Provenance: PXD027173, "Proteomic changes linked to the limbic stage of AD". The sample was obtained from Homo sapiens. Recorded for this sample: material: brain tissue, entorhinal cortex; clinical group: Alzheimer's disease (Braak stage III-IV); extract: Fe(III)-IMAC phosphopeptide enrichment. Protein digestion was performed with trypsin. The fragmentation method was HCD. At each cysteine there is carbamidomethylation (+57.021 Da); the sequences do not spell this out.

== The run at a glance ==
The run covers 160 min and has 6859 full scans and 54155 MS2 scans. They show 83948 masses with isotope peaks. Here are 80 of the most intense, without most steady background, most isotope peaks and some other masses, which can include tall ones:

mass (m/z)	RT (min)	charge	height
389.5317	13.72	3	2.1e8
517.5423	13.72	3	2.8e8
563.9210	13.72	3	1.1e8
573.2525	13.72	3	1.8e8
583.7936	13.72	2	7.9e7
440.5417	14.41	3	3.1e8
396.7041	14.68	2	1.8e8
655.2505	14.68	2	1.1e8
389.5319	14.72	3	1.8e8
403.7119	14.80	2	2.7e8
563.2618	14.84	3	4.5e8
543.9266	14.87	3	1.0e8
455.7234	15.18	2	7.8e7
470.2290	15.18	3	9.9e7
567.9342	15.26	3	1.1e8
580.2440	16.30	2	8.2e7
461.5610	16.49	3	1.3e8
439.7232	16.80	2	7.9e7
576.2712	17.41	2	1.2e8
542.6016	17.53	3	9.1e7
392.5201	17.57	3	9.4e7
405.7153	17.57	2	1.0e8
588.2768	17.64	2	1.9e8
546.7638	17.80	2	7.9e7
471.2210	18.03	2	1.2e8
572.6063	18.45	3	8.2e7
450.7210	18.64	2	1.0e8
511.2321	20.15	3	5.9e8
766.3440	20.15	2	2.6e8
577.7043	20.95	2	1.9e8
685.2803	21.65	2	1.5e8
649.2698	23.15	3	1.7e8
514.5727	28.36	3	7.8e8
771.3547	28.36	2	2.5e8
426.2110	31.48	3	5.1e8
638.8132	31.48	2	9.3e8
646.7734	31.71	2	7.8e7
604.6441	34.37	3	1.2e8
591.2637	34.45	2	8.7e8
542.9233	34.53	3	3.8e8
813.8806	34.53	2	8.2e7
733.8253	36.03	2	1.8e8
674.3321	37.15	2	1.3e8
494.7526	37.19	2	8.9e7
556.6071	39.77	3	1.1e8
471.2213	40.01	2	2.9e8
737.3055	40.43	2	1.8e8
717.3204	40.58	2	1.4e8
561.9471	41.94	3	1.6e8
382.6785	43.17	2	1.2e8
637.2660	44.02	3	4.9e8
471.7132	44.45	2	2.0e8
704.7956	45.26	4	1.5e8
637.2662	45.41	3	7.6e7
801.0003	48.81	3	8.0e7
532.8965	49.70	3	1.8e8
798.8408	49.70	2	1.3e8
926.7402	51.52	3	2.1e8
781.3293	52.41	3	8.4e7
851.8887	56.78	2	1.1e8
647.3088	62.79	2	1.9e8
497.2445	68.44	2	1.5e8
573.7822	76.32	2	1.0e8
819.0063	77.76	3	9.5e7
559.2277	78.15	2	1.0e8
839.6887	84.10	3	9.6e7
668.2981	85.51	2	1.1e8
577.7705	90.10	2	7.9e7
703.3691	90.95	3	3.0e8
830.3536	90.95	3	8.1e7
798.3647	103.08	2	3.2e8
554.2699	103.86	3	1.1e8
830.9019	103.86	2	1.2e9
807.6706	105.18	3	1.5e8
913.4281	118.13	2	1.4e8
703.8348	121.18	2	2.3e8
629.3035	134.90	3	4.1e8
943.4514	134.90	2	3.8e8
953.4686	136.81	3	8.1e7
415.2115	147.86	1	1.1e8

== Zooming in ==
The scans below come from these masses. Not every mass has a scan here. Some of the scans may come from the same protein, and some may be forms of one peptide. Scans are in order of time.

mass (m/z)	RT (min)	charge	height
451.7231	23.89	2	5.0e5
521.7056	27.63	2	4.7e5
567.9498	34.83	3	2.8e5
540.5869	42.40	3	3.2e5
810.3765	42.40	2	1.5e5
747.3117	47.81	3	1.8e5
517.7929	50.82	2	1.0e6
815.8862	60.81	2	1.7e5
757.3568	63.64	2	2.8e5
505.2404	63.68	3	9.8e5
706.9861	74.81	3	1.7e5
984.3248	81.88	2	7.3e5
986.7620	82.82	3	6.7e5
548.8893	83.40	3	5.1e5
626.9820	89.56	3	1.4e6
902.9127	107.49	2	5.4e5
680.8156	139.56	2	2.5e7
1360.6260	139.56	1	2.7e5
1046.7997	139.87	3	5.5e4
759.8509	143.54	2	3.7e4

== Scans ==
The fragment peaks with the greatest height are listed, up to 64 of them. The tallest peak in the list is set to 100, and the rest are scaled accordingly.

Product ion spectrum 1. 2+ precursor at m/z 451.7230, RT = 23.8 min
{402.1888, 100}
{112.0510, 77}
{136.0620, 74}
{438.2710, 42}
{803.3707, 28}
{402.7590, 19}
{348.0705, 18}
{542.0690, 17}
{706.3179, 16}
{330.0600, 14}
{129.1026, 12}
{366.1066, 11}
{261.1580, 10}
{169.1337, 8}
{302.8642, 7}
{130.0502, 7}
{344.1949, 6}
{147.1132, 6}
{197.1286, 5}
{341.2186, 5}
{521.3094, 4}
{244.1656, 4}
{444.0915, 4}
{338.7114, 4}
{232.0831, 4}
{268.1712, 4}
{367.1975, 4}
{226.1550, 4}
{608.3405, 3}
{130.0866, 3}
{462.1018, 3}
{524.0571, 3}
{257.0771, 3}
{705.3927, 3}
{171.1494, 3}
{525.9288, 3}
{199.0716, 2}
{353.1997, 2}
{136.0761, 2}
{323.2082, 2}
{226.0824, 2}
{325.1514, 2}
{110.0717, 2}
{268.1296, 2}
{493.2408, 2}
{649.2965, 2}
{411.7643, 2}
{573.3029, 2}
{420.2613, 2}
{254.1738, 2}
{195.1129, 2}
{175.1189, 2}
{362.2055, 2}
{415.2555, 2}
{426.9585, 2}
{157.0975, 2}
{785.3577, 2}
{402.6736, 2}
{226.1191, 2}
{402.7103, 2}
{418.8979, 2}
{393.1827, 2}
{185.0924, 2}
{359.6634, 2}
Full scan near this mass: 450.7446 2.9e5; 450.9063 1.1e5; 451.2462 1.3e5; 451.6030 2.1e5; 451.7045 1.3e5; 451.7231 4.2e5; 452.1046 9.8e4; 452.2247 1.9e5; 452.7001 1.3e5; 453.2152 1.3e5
Peak labels:
y_1-H2O 129.1026
y_1-NH3 130.0866
y_1 147.1132
internal PS-CO 157.0975
a_2 169.1337
internal PS 185.0924
internal PP 195.1129
b_2 197.1286
y_2-H2O 226.1550
y_2 244.1656
y_5-H3PO4++ 261.1580
y_3-H2O 323.2082
y_3 341.2186
y_7-H3PO4++ 353.1997
internal PST(+79.97) 366.1066
b_4-H3PO4 367.1975
y_7-H2O++ 393.1827
y_7++ 402.1888
y_4-H2O 420.2613
y_4 438.2710
y_5-H3PO4 521.3094
y_6-H3PO4 608.3405
y_7-H3PO4 705.3927
y_6 706.3179
y_7-H2O 785.3577
y_7 803.3707
Peptide: VPST(+79.97)PPPK (highly likely, 95%)

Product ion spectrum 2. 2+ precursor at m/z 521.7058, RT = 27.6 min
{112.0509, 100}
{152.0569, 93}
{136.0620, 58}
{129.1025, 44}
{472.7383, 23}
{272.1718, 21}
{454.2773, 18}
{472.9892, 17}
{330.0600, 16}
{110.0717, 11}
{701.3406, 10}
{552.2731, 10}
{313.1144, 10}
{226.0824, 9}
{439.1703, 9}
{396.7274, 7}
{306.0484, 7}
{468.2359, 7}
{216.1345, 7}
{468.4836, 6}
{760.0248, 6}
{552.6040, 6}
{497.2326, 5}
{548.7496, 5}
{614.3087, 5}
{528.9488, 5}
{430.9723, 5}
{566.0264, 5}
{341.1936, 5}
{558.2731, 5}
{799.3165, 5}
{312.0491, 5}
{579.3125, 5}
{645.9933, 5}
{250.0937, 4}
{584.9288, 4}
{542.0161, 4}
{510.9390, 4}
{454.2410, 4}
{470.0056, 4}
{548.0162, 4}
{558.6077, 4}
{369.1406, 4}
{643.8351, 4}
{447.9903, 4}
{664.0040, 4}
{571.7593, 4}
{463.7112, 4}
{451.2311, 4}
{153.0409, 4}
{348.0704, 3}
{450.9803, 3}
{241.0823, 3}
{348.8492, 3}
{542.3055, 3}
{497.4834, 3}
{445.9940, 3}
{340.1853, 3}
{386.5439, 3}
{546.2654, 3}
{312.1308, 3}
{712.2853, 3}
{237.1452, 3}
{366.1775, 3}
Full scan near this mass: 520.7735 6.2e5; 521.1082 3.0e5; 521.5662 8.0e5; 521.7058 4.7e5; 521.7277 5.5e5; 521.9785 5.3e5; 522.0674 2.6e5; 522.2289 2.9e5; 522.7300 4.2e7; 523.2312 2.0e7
Peak labels:
b_2-H2O 226.0824
y_2 272.1718
b_3-H2O 313.1144
y_3-H3PO4 341.1936
y_3 439.1703
y_4-H3PO4 454.2773
y_5-H3PO4 614.3087
y_6-H3PO4 701.3406
y_5 712.2853
y_6 799.3165
Peptide: ENSCLS(+79.97)PR (highly likely, 90%)

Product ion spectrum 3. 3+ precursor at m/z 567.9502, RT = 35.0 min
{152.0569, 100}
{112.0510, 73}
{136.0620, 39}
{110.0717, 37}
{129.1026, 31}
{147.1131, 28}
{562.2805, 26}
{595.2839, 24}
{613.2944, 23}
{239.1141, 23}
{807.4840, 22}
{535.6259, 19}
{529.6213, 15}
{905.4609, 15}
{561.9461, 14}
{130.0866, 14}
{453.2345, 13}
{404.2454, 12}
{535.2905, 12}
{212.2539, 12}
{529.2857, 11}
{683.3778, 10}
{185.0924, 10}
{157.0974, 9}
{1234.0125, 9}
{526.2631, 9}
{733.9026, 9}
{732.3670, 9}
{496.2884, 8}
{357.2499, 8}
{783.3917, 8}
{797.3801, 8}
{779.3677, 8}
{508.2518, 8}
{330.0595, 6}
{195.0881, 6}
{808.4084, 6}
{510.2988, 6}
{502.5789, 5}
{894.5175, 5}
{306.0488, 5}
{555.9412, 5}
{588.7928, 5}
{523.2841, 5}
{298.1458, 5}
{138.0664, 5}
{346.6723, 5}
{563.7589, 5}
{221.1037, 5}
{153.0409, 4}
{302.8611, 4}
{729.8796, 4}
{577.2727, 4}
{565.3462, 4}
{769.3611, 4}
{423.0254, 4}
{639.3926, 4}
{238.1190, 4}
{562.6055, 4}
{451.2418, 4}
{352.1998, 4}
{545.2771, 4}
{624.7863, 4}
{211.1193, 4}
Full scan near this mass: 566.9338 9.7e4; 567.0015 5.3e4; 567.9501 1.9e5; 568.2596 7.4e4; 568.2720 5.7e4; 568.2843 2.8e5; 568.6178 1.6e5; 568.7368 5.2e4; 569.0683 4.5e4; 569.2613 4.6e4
Peak labels:
imm H 110.0717
y_1-H2O 129.1026
y_1-NH3 130.0866
y_1 147.1131
internal SP-CO 157.0974
internal SP 185.0924
a_2 211.1193
b_2-H2O 221.1037
b_2 239.1141
b_6-H2O++ 298.1458
b_7-H2O++ 346.6723
y_3 357.2499
y_8-H3PO4++ 404.2454
y_8++ 453.2345
y_10-H3PO4++ 496.2884
b_5-H2O 508.2518
b_5 526.2631
p-H3PO4+++ 535.2905
p-H3PO4+++ 13C 535.6259
y_10++ 545.2771
p-H2O+++ 561.9461
p-H2O+++ 13C 562.2805
y_11++ 588.7928
b_6-H2O 595.2839
b_6 613.2944
y_6-H3PO4 639.3926
y_14-H3PO4++ 683.3778
y_14++ 732.3670
y_15-H3PO4++ 733.9026
b_15-H2O++ 769.3611
b_8-H2O 779.3677
b_8 797.3801
y_8-H3PO4 807.4840
y_7 808.4084
y_9-H3PO4 894.5175
y_8 905.4609
Peptide: HTTSVSPSPAGRS(+79.97)PLK (almost certain, 99%)

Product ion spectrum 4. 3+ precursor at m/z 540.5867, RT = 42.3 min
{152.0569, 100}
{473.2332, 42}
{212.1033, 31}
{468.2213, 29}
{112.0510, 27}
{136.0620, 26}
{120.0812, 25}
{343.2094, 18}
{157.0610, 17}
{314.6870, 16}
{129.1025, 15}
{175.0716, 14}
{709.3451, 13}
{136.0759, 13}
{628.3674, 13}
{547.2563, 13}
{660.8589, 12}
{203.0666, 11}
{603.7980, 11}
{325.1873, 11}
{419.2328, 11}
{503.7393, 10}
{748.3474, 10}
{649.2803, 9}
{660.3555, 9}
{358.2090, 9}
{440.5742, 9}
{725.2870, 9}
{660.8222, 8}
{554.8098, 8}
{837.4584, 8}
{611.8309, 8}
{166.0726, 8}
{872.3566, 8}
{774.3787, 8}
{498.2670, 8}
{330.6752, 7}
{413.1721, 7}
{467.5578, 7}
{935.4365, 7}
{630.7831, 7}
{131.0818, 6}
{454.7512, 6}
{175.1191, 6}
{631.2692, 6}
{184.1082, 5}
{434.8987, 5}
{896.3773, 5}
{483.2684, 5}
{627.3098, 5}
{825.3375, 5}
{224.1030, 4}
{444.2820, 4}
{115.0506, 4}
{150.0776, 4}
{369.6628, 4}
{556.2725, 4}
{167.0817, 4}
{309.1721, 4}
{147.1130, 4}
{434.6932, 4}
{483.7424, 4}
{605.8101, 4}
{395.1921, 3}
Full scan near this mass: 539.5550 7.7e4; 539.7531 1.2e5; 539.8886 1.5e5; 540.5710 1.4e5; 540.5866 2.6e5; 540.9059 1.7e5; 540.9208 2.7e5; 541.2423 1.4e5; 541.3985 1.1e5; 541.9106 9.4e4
Peak labels:
a_2 175.0716
y_1 175.1191
b_2 203.0666
internal PNL 325.1873
y_3 343.2094
y_8-H3PO4++ 419.2328
y_9-H3PO4++ 454.7512
y_8++ 468.2213
y_13+++ 473.2332
y_5-H3PO4 483.2684
y_10-H3PO4++ 498.2670
y_9++ 503.7393
y_10++ 547.2563
y_11-H3PO4++ 554.8098
y_11++ 603.7980
y_12-H3PO4++ 611.8309
y_13-H3PO4++ 660.3555
y_12++ 660.8222
y_13-H3PO4++ 13C 660.8589
y_6 709.3451
y_8-H3PO4 837.4584
y_8 935.4365
Peptide: SDPNLSAPEKAS(+79.97)PAR (almost certain, 99%)

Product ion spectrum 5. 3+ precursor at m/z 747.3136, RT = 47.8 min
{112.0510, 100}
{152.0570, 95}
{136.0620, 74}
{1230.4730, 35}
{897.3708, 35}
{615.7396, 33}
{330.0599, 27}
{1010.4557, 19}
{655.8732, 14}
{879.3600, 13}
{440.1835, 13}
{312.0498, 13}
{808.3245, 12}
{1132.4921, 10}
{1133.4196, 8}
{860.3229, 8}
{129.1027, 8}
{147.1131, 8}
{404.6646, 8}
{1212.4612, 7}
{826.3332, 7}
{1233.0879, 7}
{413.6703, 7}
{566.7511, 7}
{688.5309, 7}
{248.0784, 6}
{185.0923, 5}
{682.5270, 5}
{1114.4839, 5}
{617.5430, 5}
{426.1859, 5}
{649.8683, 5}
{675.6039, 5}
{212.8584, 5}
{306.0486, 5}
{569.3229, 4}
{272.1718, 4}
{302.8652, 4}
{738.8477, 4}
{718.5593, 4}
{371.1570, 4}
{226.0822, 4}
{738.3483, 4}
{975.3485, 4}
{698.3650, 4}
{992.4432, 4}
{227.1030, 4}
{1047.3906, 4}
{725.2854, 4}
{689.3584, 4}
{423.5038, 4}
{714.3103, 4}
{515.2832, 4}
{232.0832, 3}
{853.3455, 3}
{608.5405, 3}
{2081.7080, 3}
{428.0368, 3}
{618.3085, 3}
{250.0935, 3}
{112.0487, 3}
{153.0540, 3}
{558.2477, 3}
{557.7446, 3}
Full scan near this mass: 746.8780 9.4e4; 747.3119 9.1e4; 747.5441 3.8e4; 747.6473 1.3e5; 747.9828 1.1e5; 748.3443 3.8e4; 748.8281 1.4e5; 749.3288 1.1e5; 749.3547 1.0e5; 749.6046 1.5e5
Peak labels:
y_1-H2O 129.1027
y_1 147.1131
internal PSAD 371.1570
b_8-H2O++ 404.6646
b_8++ 413.6703
b_9-H2O++ 440.1835
y_5-H3PO4 515.2832
y_11-H3PO4++ 566.7511
y_11++ 615.7396
b_7 725.2854
b_8-H2O 808.3245
b_8 826.3332
y_7 860.3229
b_9-H2O 879.3600
b_9 897.3708
y_8 975.3485
b_10-H2O 992.4432
b_10 1010.4557
y_11-H3PO4 1132.4921
y_10 1133.4196
y_11-H2O 1212.4612
y_11 1230.4730
Peptide: AHSENEGTALPSADSCTS(+79.97)PTK (more likely than not, 65%) or AHSENEGTALPSADSCT(+79.97)SPTK (less likely, 10%) or AHSENEGTALPSADSCTSPT(+79.97)K (less likely, 5%)

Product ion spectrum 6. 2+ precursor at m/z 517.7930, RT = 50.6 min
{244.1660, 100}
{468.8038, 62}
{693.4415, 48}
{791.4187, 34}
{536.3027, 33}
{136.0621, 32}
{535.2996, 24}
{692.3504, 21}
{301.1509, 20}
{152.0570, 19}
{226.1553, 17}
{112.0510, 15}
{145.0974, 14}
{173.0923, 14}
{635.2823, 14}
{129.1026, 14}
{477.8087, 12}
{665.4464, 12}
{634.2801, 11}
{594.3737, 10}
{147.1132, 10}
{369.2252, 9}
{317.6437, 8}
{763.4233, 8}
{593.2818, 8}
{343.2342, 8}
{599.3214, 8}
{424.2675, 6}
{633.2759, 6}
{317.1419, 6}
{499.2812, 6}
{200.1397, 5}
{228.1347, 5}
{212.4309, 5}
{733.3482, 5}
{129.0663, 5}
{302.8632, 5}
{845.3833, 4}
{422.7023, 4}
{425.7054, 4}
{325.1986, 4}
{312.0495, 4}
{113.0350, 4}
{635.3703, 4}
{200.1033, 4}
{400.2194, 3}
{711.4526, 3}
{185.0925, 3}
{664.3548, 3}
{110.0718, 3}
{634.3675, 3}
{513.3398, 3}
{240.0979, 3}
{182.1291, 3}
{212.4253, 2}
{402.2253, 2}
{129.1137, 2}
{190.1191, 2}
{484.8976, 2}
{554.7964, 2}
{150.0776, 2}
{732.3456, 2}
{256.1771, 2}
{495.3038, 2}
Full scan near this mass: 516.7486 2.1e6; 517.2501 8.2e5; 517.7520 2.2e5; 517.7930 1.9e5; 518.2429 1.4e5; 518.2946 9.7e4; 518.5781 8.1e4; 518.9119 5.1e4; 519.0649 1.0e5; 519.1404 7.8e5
Peak labels:
y_1-H2O 129.1026
a_1 129.1137
y_1 147.1132
y_2-H2O 226.1553
y_2 244.1660
b_2 256.1771
b_3-H3PO4 325.1986
y_3 343.2342
b_4-H3PO4 424.2675
p-H3PO4++ 468.8038
b_5-H3PO4 495.3038
y_5 513.3398
b_5 593.2818
b_6-H3PO4 594.3737
a_6 664.3548
b_6 692.3504
b_7-H3PO4 693.4415
a_7 763.4233
b_7 791.4187
Peptide: RVS(+79.97)VAVVPK (almost certain, 99%)

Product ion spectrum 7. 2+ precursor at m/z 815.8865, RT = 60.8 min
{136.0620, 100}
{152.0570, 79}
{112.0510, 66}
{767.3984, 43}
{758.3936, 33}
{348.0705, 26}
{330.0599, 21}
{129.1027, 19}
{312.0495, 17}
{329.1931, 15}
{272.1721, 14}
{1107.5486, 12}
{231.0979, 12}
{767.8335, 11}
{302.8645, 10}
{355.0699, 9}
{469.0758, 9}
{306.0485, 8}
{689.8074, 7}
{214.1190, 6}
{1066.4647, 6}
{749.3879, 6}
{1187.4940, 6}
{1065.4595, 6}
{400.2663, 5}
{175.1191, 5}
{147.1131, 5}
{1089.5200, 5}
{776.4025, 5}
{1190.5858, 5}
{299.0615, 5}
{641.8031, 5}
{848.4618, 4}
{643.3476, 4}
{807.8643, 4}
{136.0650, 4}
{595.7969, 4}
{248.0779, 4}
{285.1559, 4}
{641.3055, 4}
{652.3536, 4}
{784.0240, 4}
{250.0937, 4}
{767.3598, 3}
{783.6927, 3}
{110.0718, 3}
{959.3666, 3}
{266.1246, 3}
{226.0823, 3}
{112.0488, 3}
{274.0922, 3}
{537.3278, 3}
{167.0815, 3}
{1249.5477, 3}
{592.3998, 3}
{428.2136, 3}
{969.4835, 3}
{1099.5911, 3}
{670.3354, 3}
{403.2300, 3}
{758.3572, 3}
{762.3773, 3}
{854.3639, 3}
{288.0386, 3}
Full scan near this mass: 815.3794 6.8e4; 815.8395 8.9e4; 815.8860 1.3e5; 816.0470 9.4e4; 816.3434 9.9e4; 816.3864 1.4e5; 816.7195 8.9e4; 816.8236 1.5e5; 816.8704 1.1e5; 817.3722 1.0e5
Peak labels:
imm H 110.0718
y_1 175.1191
b_2 231.0979
y_2 272.1721
y_3 400.2663
y_4 537.3278
Peptide: TEVS(+79.97)SSIYFHKPR (about even, 40%) or TEVSSS(+79.97)IYFHKPR (less likely, 20%) or TEVSSSIY(+79.97)FHKPR (less likely, 10%) or TEVSS(+79.97)SIYFHKPR (less likely, 10%)

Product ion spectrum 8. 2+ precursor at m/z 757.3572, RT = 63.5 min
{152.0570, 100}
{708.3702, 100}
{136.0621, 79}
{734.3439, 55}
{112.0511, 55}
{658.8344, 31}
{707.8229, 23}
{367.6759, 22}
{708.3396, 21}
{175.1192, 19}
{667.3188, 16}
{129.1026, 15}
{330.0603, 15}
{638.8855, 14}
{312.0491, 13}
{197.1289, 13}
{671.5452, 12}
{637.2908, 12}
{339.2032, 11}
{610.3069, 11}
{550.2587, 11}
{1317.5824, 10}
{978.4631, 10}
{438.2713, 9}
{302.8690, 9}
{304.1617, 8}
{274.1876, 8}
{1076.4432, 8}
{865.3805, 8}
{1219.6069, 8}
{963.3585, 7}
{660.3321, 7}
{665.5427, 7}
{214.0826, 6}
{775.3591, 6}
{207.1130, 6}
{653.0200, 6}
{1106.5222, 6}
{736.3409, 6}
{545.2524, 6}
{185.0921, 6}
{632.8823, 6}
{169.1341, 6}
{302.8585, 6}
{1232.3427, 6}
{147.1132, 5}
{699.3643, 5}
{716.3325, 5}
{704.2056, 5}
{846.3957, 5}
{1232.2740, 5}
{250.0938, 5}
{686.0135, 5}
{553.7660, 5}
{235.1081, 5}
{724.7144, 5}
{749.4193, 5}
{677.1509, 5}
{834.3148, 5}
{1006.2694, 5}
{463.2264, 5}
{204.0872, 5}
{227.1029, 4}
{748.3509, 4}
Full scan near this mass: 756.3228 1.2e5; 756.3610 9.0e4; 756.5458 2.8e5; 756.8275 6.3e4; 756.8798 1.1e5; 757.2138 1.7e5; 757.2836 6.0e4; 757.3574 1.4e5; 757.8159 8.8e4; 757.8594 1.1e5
Peak labels:
a_2 169.1341
y_1 175.1192
b_2 197.1289
y_2 304.1617
internal PLQ 339.2032
b_4 438.2713
y_9-H3PO4++ 553.7660
y_10-H3PO4++ 610.3069
y_11-H3PO4++ 658.8344
y_5 667.3188
y_11++ 707.8229
p-H3PO4++ 708.3702
y_6-H3PO4 736.3409
p-H2O++ 748.3509
b_7-H3PO4 749.4193
y_6 834.3148
y_7-H3PO4 865.3805
y_7 963.3585
y_8-H3PO4 978.4631
y_8 1076.4432
y_9-H3PO4 1106.5222
y_10-H3PO4 1219.6069
y_10 1317.5824
Peptide: VPLQLES(+79.97)PHEER (almost certain, 99%)

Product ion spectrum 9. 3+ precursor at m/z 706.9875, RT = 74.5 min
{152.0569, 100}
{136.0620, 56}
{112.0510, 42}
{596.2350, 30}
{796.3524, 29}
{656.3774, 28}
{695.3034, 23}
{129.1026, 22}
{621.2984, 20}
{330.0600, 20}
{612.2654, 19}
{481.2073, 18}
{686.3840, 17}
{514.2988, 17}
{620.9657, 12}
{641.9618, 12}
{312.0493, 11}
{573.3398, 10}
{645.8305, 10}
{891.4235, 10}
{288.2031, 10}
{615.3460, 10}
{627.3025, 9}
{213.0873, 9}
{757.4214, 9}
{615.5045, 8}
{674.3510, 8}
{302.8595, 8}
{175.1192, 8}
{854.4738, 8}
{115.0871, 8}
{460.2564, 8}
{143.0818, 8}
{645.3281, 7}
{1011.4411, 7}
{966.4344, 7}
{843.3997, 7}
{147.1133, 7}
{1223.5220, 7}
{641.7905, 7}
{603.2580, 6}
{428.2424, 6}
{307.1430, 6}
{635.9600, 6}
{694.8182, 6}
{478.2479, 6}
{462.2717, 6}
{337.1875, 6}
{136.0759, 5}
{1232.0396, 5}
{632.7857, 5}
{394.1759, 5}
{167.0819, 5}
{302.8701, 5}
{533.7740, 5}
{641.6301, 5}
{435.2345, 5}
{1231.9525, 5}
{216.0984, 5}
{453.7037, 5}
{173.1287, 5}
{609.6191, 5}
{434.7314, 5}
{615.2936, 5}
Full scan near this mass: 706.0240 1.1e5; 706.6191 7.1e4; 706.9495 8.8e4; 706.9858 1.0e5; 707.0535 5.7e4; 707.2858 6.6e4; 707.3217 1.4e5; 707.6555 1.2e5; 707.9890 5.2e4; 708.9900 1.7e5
Peak labels:
a_2 115.0871
y_1-H2O 129.1026
b_2 143.0818
y_1 147.1133
y_2 307.1430
b_4 337.1875
y_3 394.1759
y_8-H2O++ 453.7037
internal PPPPA 460.2564
y_4 481.2073
internal PPPPAL 573.3398
y_5 596.2350
y_11-H2O++ 603.2580
y_11++ 612.2654
y_6 695.3034
y_7 796.3524
y_17-H3PO4++ 891.4235
y_9 1011.4411
y_11 1223.5220
Peptide: AAPPPPALT(+79.97)PDSQTVDSSCK (almost certain, 99%)

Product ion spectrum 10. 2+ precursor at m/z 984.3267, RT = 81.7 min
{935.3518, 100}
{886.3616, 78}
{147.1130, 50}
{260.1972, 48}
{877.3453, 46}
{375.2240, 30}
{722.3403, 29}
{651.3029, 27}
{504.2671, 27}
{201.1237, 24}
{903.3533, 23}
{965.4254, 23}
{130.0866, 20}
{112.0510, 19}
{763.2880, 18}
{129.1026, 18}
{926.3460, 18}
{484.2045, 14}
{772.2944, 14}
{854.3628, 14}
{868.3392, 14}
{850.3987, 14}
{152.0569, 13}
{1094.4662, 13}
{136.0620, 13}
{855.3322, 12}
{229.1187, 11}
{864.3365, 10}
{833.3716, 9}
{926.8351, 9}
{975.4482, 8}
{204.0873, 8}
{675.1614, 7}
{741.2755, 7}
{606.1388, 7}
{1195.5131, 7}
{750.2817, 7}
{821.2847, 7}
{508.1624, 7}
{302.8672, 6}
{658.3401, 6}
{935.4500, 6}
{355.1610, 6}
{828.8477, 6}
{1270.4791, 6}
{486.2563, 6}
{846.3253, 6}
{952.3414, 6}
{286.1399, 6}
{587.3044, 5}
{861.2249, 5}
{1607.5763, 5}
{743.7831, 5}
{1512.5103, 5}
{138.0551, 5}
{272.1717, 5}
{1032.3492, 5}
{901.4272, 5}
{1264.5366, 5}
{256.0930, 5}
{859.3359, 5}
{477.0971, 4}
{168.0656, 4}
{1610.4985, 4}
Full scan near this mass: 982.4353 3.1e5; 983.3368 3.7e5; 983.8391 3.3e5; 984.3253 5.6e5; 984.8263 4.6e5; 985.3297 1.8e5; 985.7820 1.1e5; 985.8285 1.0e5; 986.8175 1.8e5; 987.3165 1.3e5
Peak labels: -
Peptide: not identified

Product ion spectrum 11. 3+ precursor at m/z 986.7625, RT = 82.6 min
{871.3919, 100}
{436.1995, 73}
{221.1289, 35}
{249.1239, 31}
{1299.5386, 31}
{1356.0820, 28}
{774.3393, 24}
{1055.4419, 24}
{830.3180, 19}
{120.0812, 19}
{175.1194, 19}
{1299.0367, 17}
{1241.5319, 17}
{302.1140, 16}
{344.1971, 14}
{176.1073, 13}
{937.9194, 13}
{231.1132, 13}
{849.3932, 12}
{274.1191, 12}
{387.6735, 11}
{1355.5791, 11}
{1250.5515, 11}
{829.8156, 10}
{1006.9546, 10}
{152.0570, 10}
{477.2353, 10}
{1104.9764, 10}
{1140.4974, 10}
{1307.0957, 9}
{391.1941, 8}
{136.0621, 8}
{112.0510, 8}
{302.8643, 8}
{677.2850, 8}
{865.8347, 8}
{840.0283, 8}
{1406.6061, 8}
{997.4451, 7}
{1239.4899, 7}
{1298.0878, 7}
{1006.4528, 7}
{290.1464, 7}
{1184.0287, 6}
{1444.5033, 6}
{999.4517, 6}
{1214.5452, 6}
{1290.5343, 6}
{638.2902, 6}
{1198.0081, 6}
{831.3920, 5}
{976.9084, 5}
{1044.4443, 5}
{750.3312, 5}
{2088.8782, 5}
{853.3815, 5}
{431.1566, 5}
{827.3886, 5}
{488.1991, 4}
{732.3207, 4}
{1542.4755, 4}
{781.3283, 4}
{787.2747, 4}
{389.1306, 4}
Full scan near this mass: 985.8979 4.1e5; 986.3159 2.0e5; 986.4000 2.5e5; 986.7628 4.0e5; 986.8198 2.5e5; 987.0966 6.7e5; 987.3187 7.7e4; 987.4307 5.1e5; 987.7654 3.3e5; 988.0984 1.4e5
Peak labels:
imm F 120.0812
y_1 175.1194
a_2 221.1289
b_2-H2O 231.1132
b_2 249.1239
y_2 290.1464
b_3-H2O 344.1971
y_8++ 387.6735
internal DSDA 389.1306
y_3 391.1941
y_9++ 436.1995
b_4 477.2353
y_7 677.2850
b_7-H2O 732.3207
b_7 750.3312
y_8 774.3393
b_8-H2O 831.3920
b_8 849.3932
y_9-H2O 853.3815
y_9 871.3919
y_10 999.4517
y_20-H3PO4++ 1006.4528
y_20-H3PO4++ 13C 1006.9546
b_19++ 1044.4443
y_20++ 1055.4419
y_21++ 1104.9764
y_22++ 1140.4974
y_23++ 1198.0081
y_12 1214.5452
y_24++ 1241.5319
y_25-NH3++ 1290.5343
y_25++ 1299.0367
y_25++ 13C 1299.5386
y_26++ 1355.5791
y_26++ 13C 1356.0820
Peptide: FTIDSDAVSASS(+79.97)PEKESQQPPGGGDTDR (more likely than not, 70%) or FTIDSDAVSAS(+79.97)SPEKESQQPPGGGDTDR (less likely, 20%) or FTIDSDAVS(+79.97)ASSPEKESQQPPGGGDTDR (less likely, 10%)

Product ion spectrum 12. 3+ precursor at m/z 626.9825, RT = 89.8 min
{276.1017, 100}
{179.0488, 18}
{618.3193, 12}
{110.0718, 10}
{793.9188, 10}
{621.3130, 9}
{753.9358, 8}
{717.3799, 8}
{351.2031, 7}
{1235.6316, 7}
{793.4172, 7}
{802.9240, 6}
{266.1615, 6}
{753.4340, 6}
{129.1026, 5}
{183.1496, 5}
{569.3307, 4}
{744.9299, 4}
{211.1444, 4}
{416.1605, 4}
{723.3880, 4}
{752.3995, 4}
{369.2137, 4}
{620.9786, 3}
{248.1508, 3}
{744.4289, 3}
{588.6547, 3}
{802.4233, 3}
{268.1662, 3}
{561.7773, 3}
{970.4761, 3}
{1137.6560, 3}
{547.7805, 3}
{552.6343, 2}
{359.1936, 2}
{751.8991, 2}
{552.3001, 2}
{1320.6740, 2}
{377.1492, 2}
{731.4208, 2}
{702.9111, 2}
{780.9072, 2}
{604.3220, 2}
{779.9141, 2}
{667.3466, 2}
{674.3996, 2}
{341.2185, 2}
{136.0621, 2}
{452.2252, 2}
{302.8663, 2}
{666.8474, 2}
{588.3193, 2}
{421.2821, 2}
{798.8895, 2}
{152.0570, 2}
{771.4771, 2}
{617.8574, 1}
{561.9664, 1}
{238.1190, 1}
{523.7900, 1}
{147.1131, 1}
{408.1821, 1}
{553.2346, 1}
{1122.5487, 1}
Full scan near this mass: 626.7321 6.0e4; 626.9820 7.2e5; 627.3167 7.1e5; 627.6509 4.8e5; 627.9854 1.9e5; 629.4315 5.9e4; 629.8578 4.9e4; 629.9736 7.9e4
Peak labels:
imm H 110.0718
y_1 179.0488
internal PL-CO 183.1496
internal PL 211.1444
b_2-H2O 248.1508
b_2 266.1615
internal PLG 268.1662
y_2 276.1017
b_6-H3PO4++ 359.1936
internal PLGT 369.2137
y_3 377.1492
b_6++ 408.1821
y_4-H2O 416.1605
internal PPLL 421.2821
b_9++ 561.7773
b_10-H3PO4++ 569.3307
b_11-H3PO4++ 617.8574
b_10++ 618.3193
p-H2O+++ 620.9786
p-NH3+++ 621.3130
b_11++ 666.8474
b_11++ 13C 667.3466
b_12-H3PO4++ 674.3996
b_13-H3PO4++ 702.9111
b_6-H3PO4 717.3799
b_12++ 723.3880
b_13++ 751.8991
b_13++ 13C 752.3995
b_14-H3PO4++ 753.4340
b_14-H3PO4++ 13C 753.9358
b_14-H2O++ 793.4172
b_14-H2O++ 13C 793.9188
b_14++ 802.4233
b_9 1122.5487
b_10-H3PO4 1137.6560
b_10 1235.6316
Peptide: HKPRES(+79.97)PPLLPLGTPC (almost certain, 99%)

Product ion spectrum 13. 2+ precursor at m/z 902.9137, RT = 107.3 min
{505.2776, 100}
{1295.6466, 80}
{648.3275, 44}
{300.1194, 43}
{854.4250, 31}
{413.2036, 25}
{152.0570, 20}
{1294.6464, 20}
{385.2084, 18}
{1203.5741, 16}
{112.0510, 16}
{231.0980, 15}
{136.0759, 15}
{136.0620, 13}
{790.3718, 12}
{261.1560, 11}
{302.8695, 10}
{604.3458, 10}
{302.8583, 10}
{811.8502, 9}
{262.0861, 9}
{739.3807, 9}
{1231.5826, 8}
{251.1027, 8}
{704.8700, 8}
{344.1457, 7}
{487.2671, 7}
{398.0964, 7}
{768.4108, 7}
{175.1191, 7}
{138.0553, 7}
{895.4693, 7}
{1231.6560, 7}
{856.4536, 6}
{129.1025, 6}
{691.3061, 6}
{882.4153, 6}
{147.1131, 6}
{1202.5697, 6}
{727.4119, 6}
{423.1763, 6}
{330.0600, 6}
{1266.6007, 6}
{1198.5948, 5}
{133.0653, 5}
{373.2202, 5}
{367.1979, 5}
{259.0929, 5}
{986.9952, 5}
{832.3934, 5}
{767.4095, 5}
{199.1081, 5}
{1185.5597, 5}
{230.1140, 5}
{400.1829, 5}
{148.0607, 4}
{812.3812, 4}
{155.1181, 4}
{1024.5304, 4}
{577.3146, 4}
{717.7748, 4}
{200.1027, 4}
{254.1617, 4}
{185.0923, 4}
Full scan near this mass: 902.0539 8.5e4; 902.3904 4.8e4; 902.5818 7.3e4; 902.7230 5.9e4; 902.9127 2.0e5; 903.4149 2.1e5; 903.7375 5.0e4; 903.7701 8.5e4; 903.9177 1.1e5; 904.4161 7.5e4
Peak labels:
y_1-H2O 129.1025
imm Y 136.0759
y_1 147.1131
b_2 231.0980
y_3 261.1560
b_3-H3PO4 300.1194
internal LPSS 385.2084
b_3 398.0964
internal PSSQ 400.1829
b_4-H3PO4 413.2036
y_5 505.2776
y_6 604.3458
internal PSSQQY 691.3061
y_7 767.4095
b_8-H3PO4 812.3812
y_8 895.4693
b_11-H3PO4 1202.5697
y_12 1294.6464
Peptide: TES(+79.97)LPSSQQYVPFGGK (almost certain, 98%)

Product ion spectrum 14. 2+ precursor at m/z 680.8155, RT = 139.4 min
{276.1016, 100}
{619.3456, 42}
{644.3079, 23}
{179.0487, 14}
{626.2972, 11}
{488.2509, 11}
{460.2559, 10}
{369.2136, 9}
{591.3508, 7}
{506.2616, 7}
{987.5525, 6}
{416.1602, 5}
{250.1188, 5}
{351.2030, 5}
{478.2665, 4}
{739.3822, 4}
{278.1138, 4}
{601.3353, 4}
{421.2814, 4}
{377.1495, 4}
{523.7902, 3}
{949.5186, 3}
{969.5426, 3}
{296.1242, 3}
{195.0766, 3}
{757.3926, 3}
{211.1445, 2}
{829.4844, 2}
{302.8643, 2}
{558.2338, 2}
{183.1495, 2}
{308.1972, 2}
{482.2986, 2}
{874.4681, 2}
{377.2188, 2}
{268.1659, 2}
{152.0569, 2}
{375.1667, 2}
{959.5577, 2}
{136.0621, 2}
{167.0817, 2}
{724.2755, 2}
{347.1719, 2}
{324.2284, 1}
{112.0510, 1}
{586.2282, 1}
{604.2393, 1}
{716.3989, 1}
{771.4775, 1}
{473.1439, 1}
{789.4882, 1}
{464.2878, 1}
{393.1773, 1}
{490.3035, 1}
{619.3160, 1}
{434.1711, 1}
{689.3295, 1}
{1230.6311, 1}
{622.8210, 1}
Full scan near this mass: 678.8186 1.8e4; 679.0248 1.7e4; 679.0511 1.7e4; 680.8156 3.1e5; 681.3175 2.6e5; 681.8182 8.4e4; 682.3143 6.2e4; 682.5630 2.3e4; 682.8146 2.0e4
Compared with scan 12, this peptide measures about 518.31 Da lighter. The peaks in common include that scan's y_1, y_2 and y_3. Shifted by that mass: that scan's b_9 to 604.2393 (b_5 here).
Peak labels:
y_1 179.0487
internal PL-CO 183.1495
internal PL 211.1445
internal PLG 268.1659
y_2 276.1016
b_3-H3PO4 296.1242
internal PPL 308.1972
internal PLL 324.2284
internal PLGT 369.2136
y_3 377.1495
b_4-H3PO4 393.1773
y_4-H2O 416.1602
internal PPLL 421.2814
y_4 434.1711
b_4-H2O 473.1439
b_5-H3PO4 506.2616
b_5-H2O 586.2282
b_5 604.2393
b_6-H3PO4 619.3456
y_6-H2O 626.2972
y_6 644.3079
b_7-H3PO4 716.3989
y_7-H2O 739.3822
y_7 757.3926
b_8-H3PO4 829.4844
y_9-H2O 949.5186
b_10-H3PO4 987.5525
Peptide: ES(+79.97)PPLLPLGTPC (almost certain, 99%)

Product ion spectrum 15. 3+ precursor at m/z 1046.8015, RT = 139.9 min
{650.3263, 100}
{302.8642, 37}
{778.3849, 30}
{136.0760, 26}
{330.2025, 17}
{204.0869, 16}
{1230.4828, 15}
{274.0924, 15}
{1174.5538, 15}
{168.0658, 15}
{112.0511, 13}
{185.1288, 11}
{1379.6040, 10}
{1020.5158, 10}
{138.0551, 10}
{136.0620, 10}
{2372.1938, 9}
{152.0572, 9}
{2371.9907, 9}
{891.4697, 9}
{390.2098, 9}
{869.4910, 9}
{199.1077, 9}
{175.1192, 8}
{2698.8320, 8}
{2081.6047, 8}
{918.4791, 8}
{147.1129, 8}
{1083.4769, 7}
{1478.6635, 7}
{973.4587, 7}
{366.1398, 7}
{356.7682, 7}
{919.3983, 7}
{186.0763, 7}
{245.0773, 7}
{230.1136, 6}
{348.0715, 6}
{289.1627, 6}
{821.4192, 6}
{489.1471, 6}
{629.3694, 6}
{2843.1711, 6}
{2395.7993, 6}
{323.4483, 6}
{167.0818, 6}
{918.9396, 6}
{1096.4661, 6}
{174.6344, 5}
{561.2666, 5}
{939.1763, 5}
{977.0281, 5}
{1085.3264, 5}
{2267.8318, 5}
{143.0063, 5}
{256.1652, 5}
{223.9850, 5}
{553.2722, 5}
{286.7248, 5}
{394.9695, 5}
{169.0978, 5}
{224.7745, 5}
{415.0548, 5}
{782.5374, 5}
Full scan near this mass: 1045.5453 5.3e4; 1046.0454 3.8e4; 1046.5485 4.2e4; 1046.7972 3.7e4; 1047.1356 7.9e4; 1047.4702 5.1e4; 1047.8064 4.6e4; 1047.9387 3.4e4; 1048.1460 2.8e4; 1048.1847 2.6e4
Peak labels:
imm Y 136.0760
y_1 175.1192
b_2 185.1288
b_3 256.1652
y_2 289.1627
y_3 390.2098
internal DEDE 489.1471
y_4 553.2722
y_5 650.3263
y_6 778.3849
y_7 891.4697
y_8 1020.5158
b_11 1174.5538
y_11 1379.6040
Peptide: ALAPS(+79.97)PPAEFIYYCVDEDELQPYTNR (highly likely, 95%)

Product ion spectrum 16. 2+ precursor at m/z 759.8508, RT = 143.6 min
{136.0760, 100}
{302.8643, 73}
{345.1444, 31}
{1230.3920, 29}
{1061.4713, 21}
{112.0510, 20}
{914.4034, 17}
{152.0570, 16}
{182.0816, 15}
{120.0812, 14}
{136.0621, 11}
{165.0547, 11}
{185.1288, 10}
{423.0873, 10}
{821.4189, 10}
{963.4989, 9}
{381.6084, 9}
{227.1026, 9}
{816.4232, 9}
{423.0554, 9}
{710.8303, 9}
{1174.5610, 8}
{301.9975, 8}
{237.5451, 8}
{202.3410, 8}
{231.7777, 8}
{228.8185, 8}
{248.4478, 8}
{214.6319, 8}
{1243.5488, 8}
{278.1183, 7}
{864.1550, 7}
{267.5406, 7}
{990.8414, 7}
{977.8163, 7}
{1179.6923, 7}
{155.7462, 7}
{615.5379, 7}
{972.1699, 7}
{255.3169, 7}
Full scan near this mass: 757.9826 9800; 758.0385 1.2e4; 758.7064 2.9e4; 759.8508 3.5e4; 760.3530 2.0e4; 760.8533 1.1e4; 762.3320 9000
Peak labels:
imm F 120.0812
imm Y 136.0760
y_1 182.0816
b_2 185.1288
y_2 345.1444
b_9-H3PO4 816.4232
b_9 914.4034
b_10-H3PO4 963.4989
b_10 1061.4713
b_11 1174.5610
Peptide: ALAPS(+79.97)PPAEFIYY (highly likely, 85%)

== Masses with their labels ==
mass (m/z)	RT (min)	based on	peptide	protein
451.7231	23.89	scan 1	VPST(+79.97)PPPK	SCAF1
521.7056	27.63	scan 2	ENSCLS(+79.97)PR	DOCK4
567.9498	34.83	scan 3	HTTSVSPSPAGRS(+79.97)PLK	DOCK4
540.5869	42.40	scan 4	SDPNLSAPEKAS(+79.97)PAR	a variant or close relative of DOCK4
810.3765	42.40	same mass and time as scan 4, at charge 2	SDPNLSAPEKAS(+79.97)PAR	a variant or close relative of DOCK4
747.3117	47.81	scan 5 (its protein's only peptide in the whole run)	AHSENEGTALPSADSCTS(+79.97)PTK (site uncertain)	NAV3 (rests on one peptide)
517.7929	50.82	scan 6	RVS(+79.97)VAVVPK	IRAG1
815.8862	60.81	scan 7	TEVS(+79.97)SSIYFHKPR (site uncertain)	GPR37L1
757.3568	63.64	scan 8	VPLQLES(+79.97)PHEER	DGKH
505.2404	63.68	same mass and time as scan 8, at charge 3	VPLQLES(+79.97)PHEER	DGKH
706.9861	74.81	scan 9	AAPPPPALT(+79.97)PDSQTVDSSCK	SCAF1
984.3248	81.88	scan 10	no label	-
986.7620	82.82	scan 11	FTIDSDAVSASS(+79.97)PEKESQQPPGGGDTDR (site uncertain)	TIAM1
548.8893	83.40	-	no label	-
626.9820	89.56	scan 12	HKPRES(+79.97)PPLLPLGTPC	GPR37L1
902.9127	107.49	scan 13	TES(+79.97)LPSSQQYVPFGGK	TIAM1
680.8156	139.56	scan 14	ES(+79.97)PPLLPLGTPC	GPR37L1
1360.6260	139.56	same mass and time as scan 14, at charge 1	ES(+79.97)PPLLPLGTPC	GPR37L1
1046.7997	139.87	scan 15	ALAPS(+79.97)PPAEFIYYCVDEDELQPYTNR	MBD1
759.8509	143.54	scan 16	ALAPS(+79.97)PPAEFIYY	MBD1

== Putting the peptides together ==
- Scans 1 and 9: 2 peptides of Splicing factor, arginine/serine-rich 19 (SCAF1, Q9H7N4). These scans cover residues 973-1000 of its 1312 residues.
- Scans 2, 3 and 4: 3 peptides of Dedicator of cytokinesis protein 4 (DOCK4, Q8N1I0) or of its close relatives.
- Scans 7, 12 and 14: 3 peptides of G-protein coupled receptor 37-like 1 (GPR37L1, O60883). These scans cover residues 457-481 of its 481 residues.
- Scans 11 and 13: 2 peptides of Rho guanine nucleotide exchange factor TIAM1 (TIAM1, Q13009). These scans cover residues 1405-1420 and 1455-1482 of its 1591 residues.
- Scans 15 and 16: 2 peptides of Methyl-CpG-binding domain protein 1 (MBD1, Q9UIS9). These scans cover residues 307-332 of its 605 residues.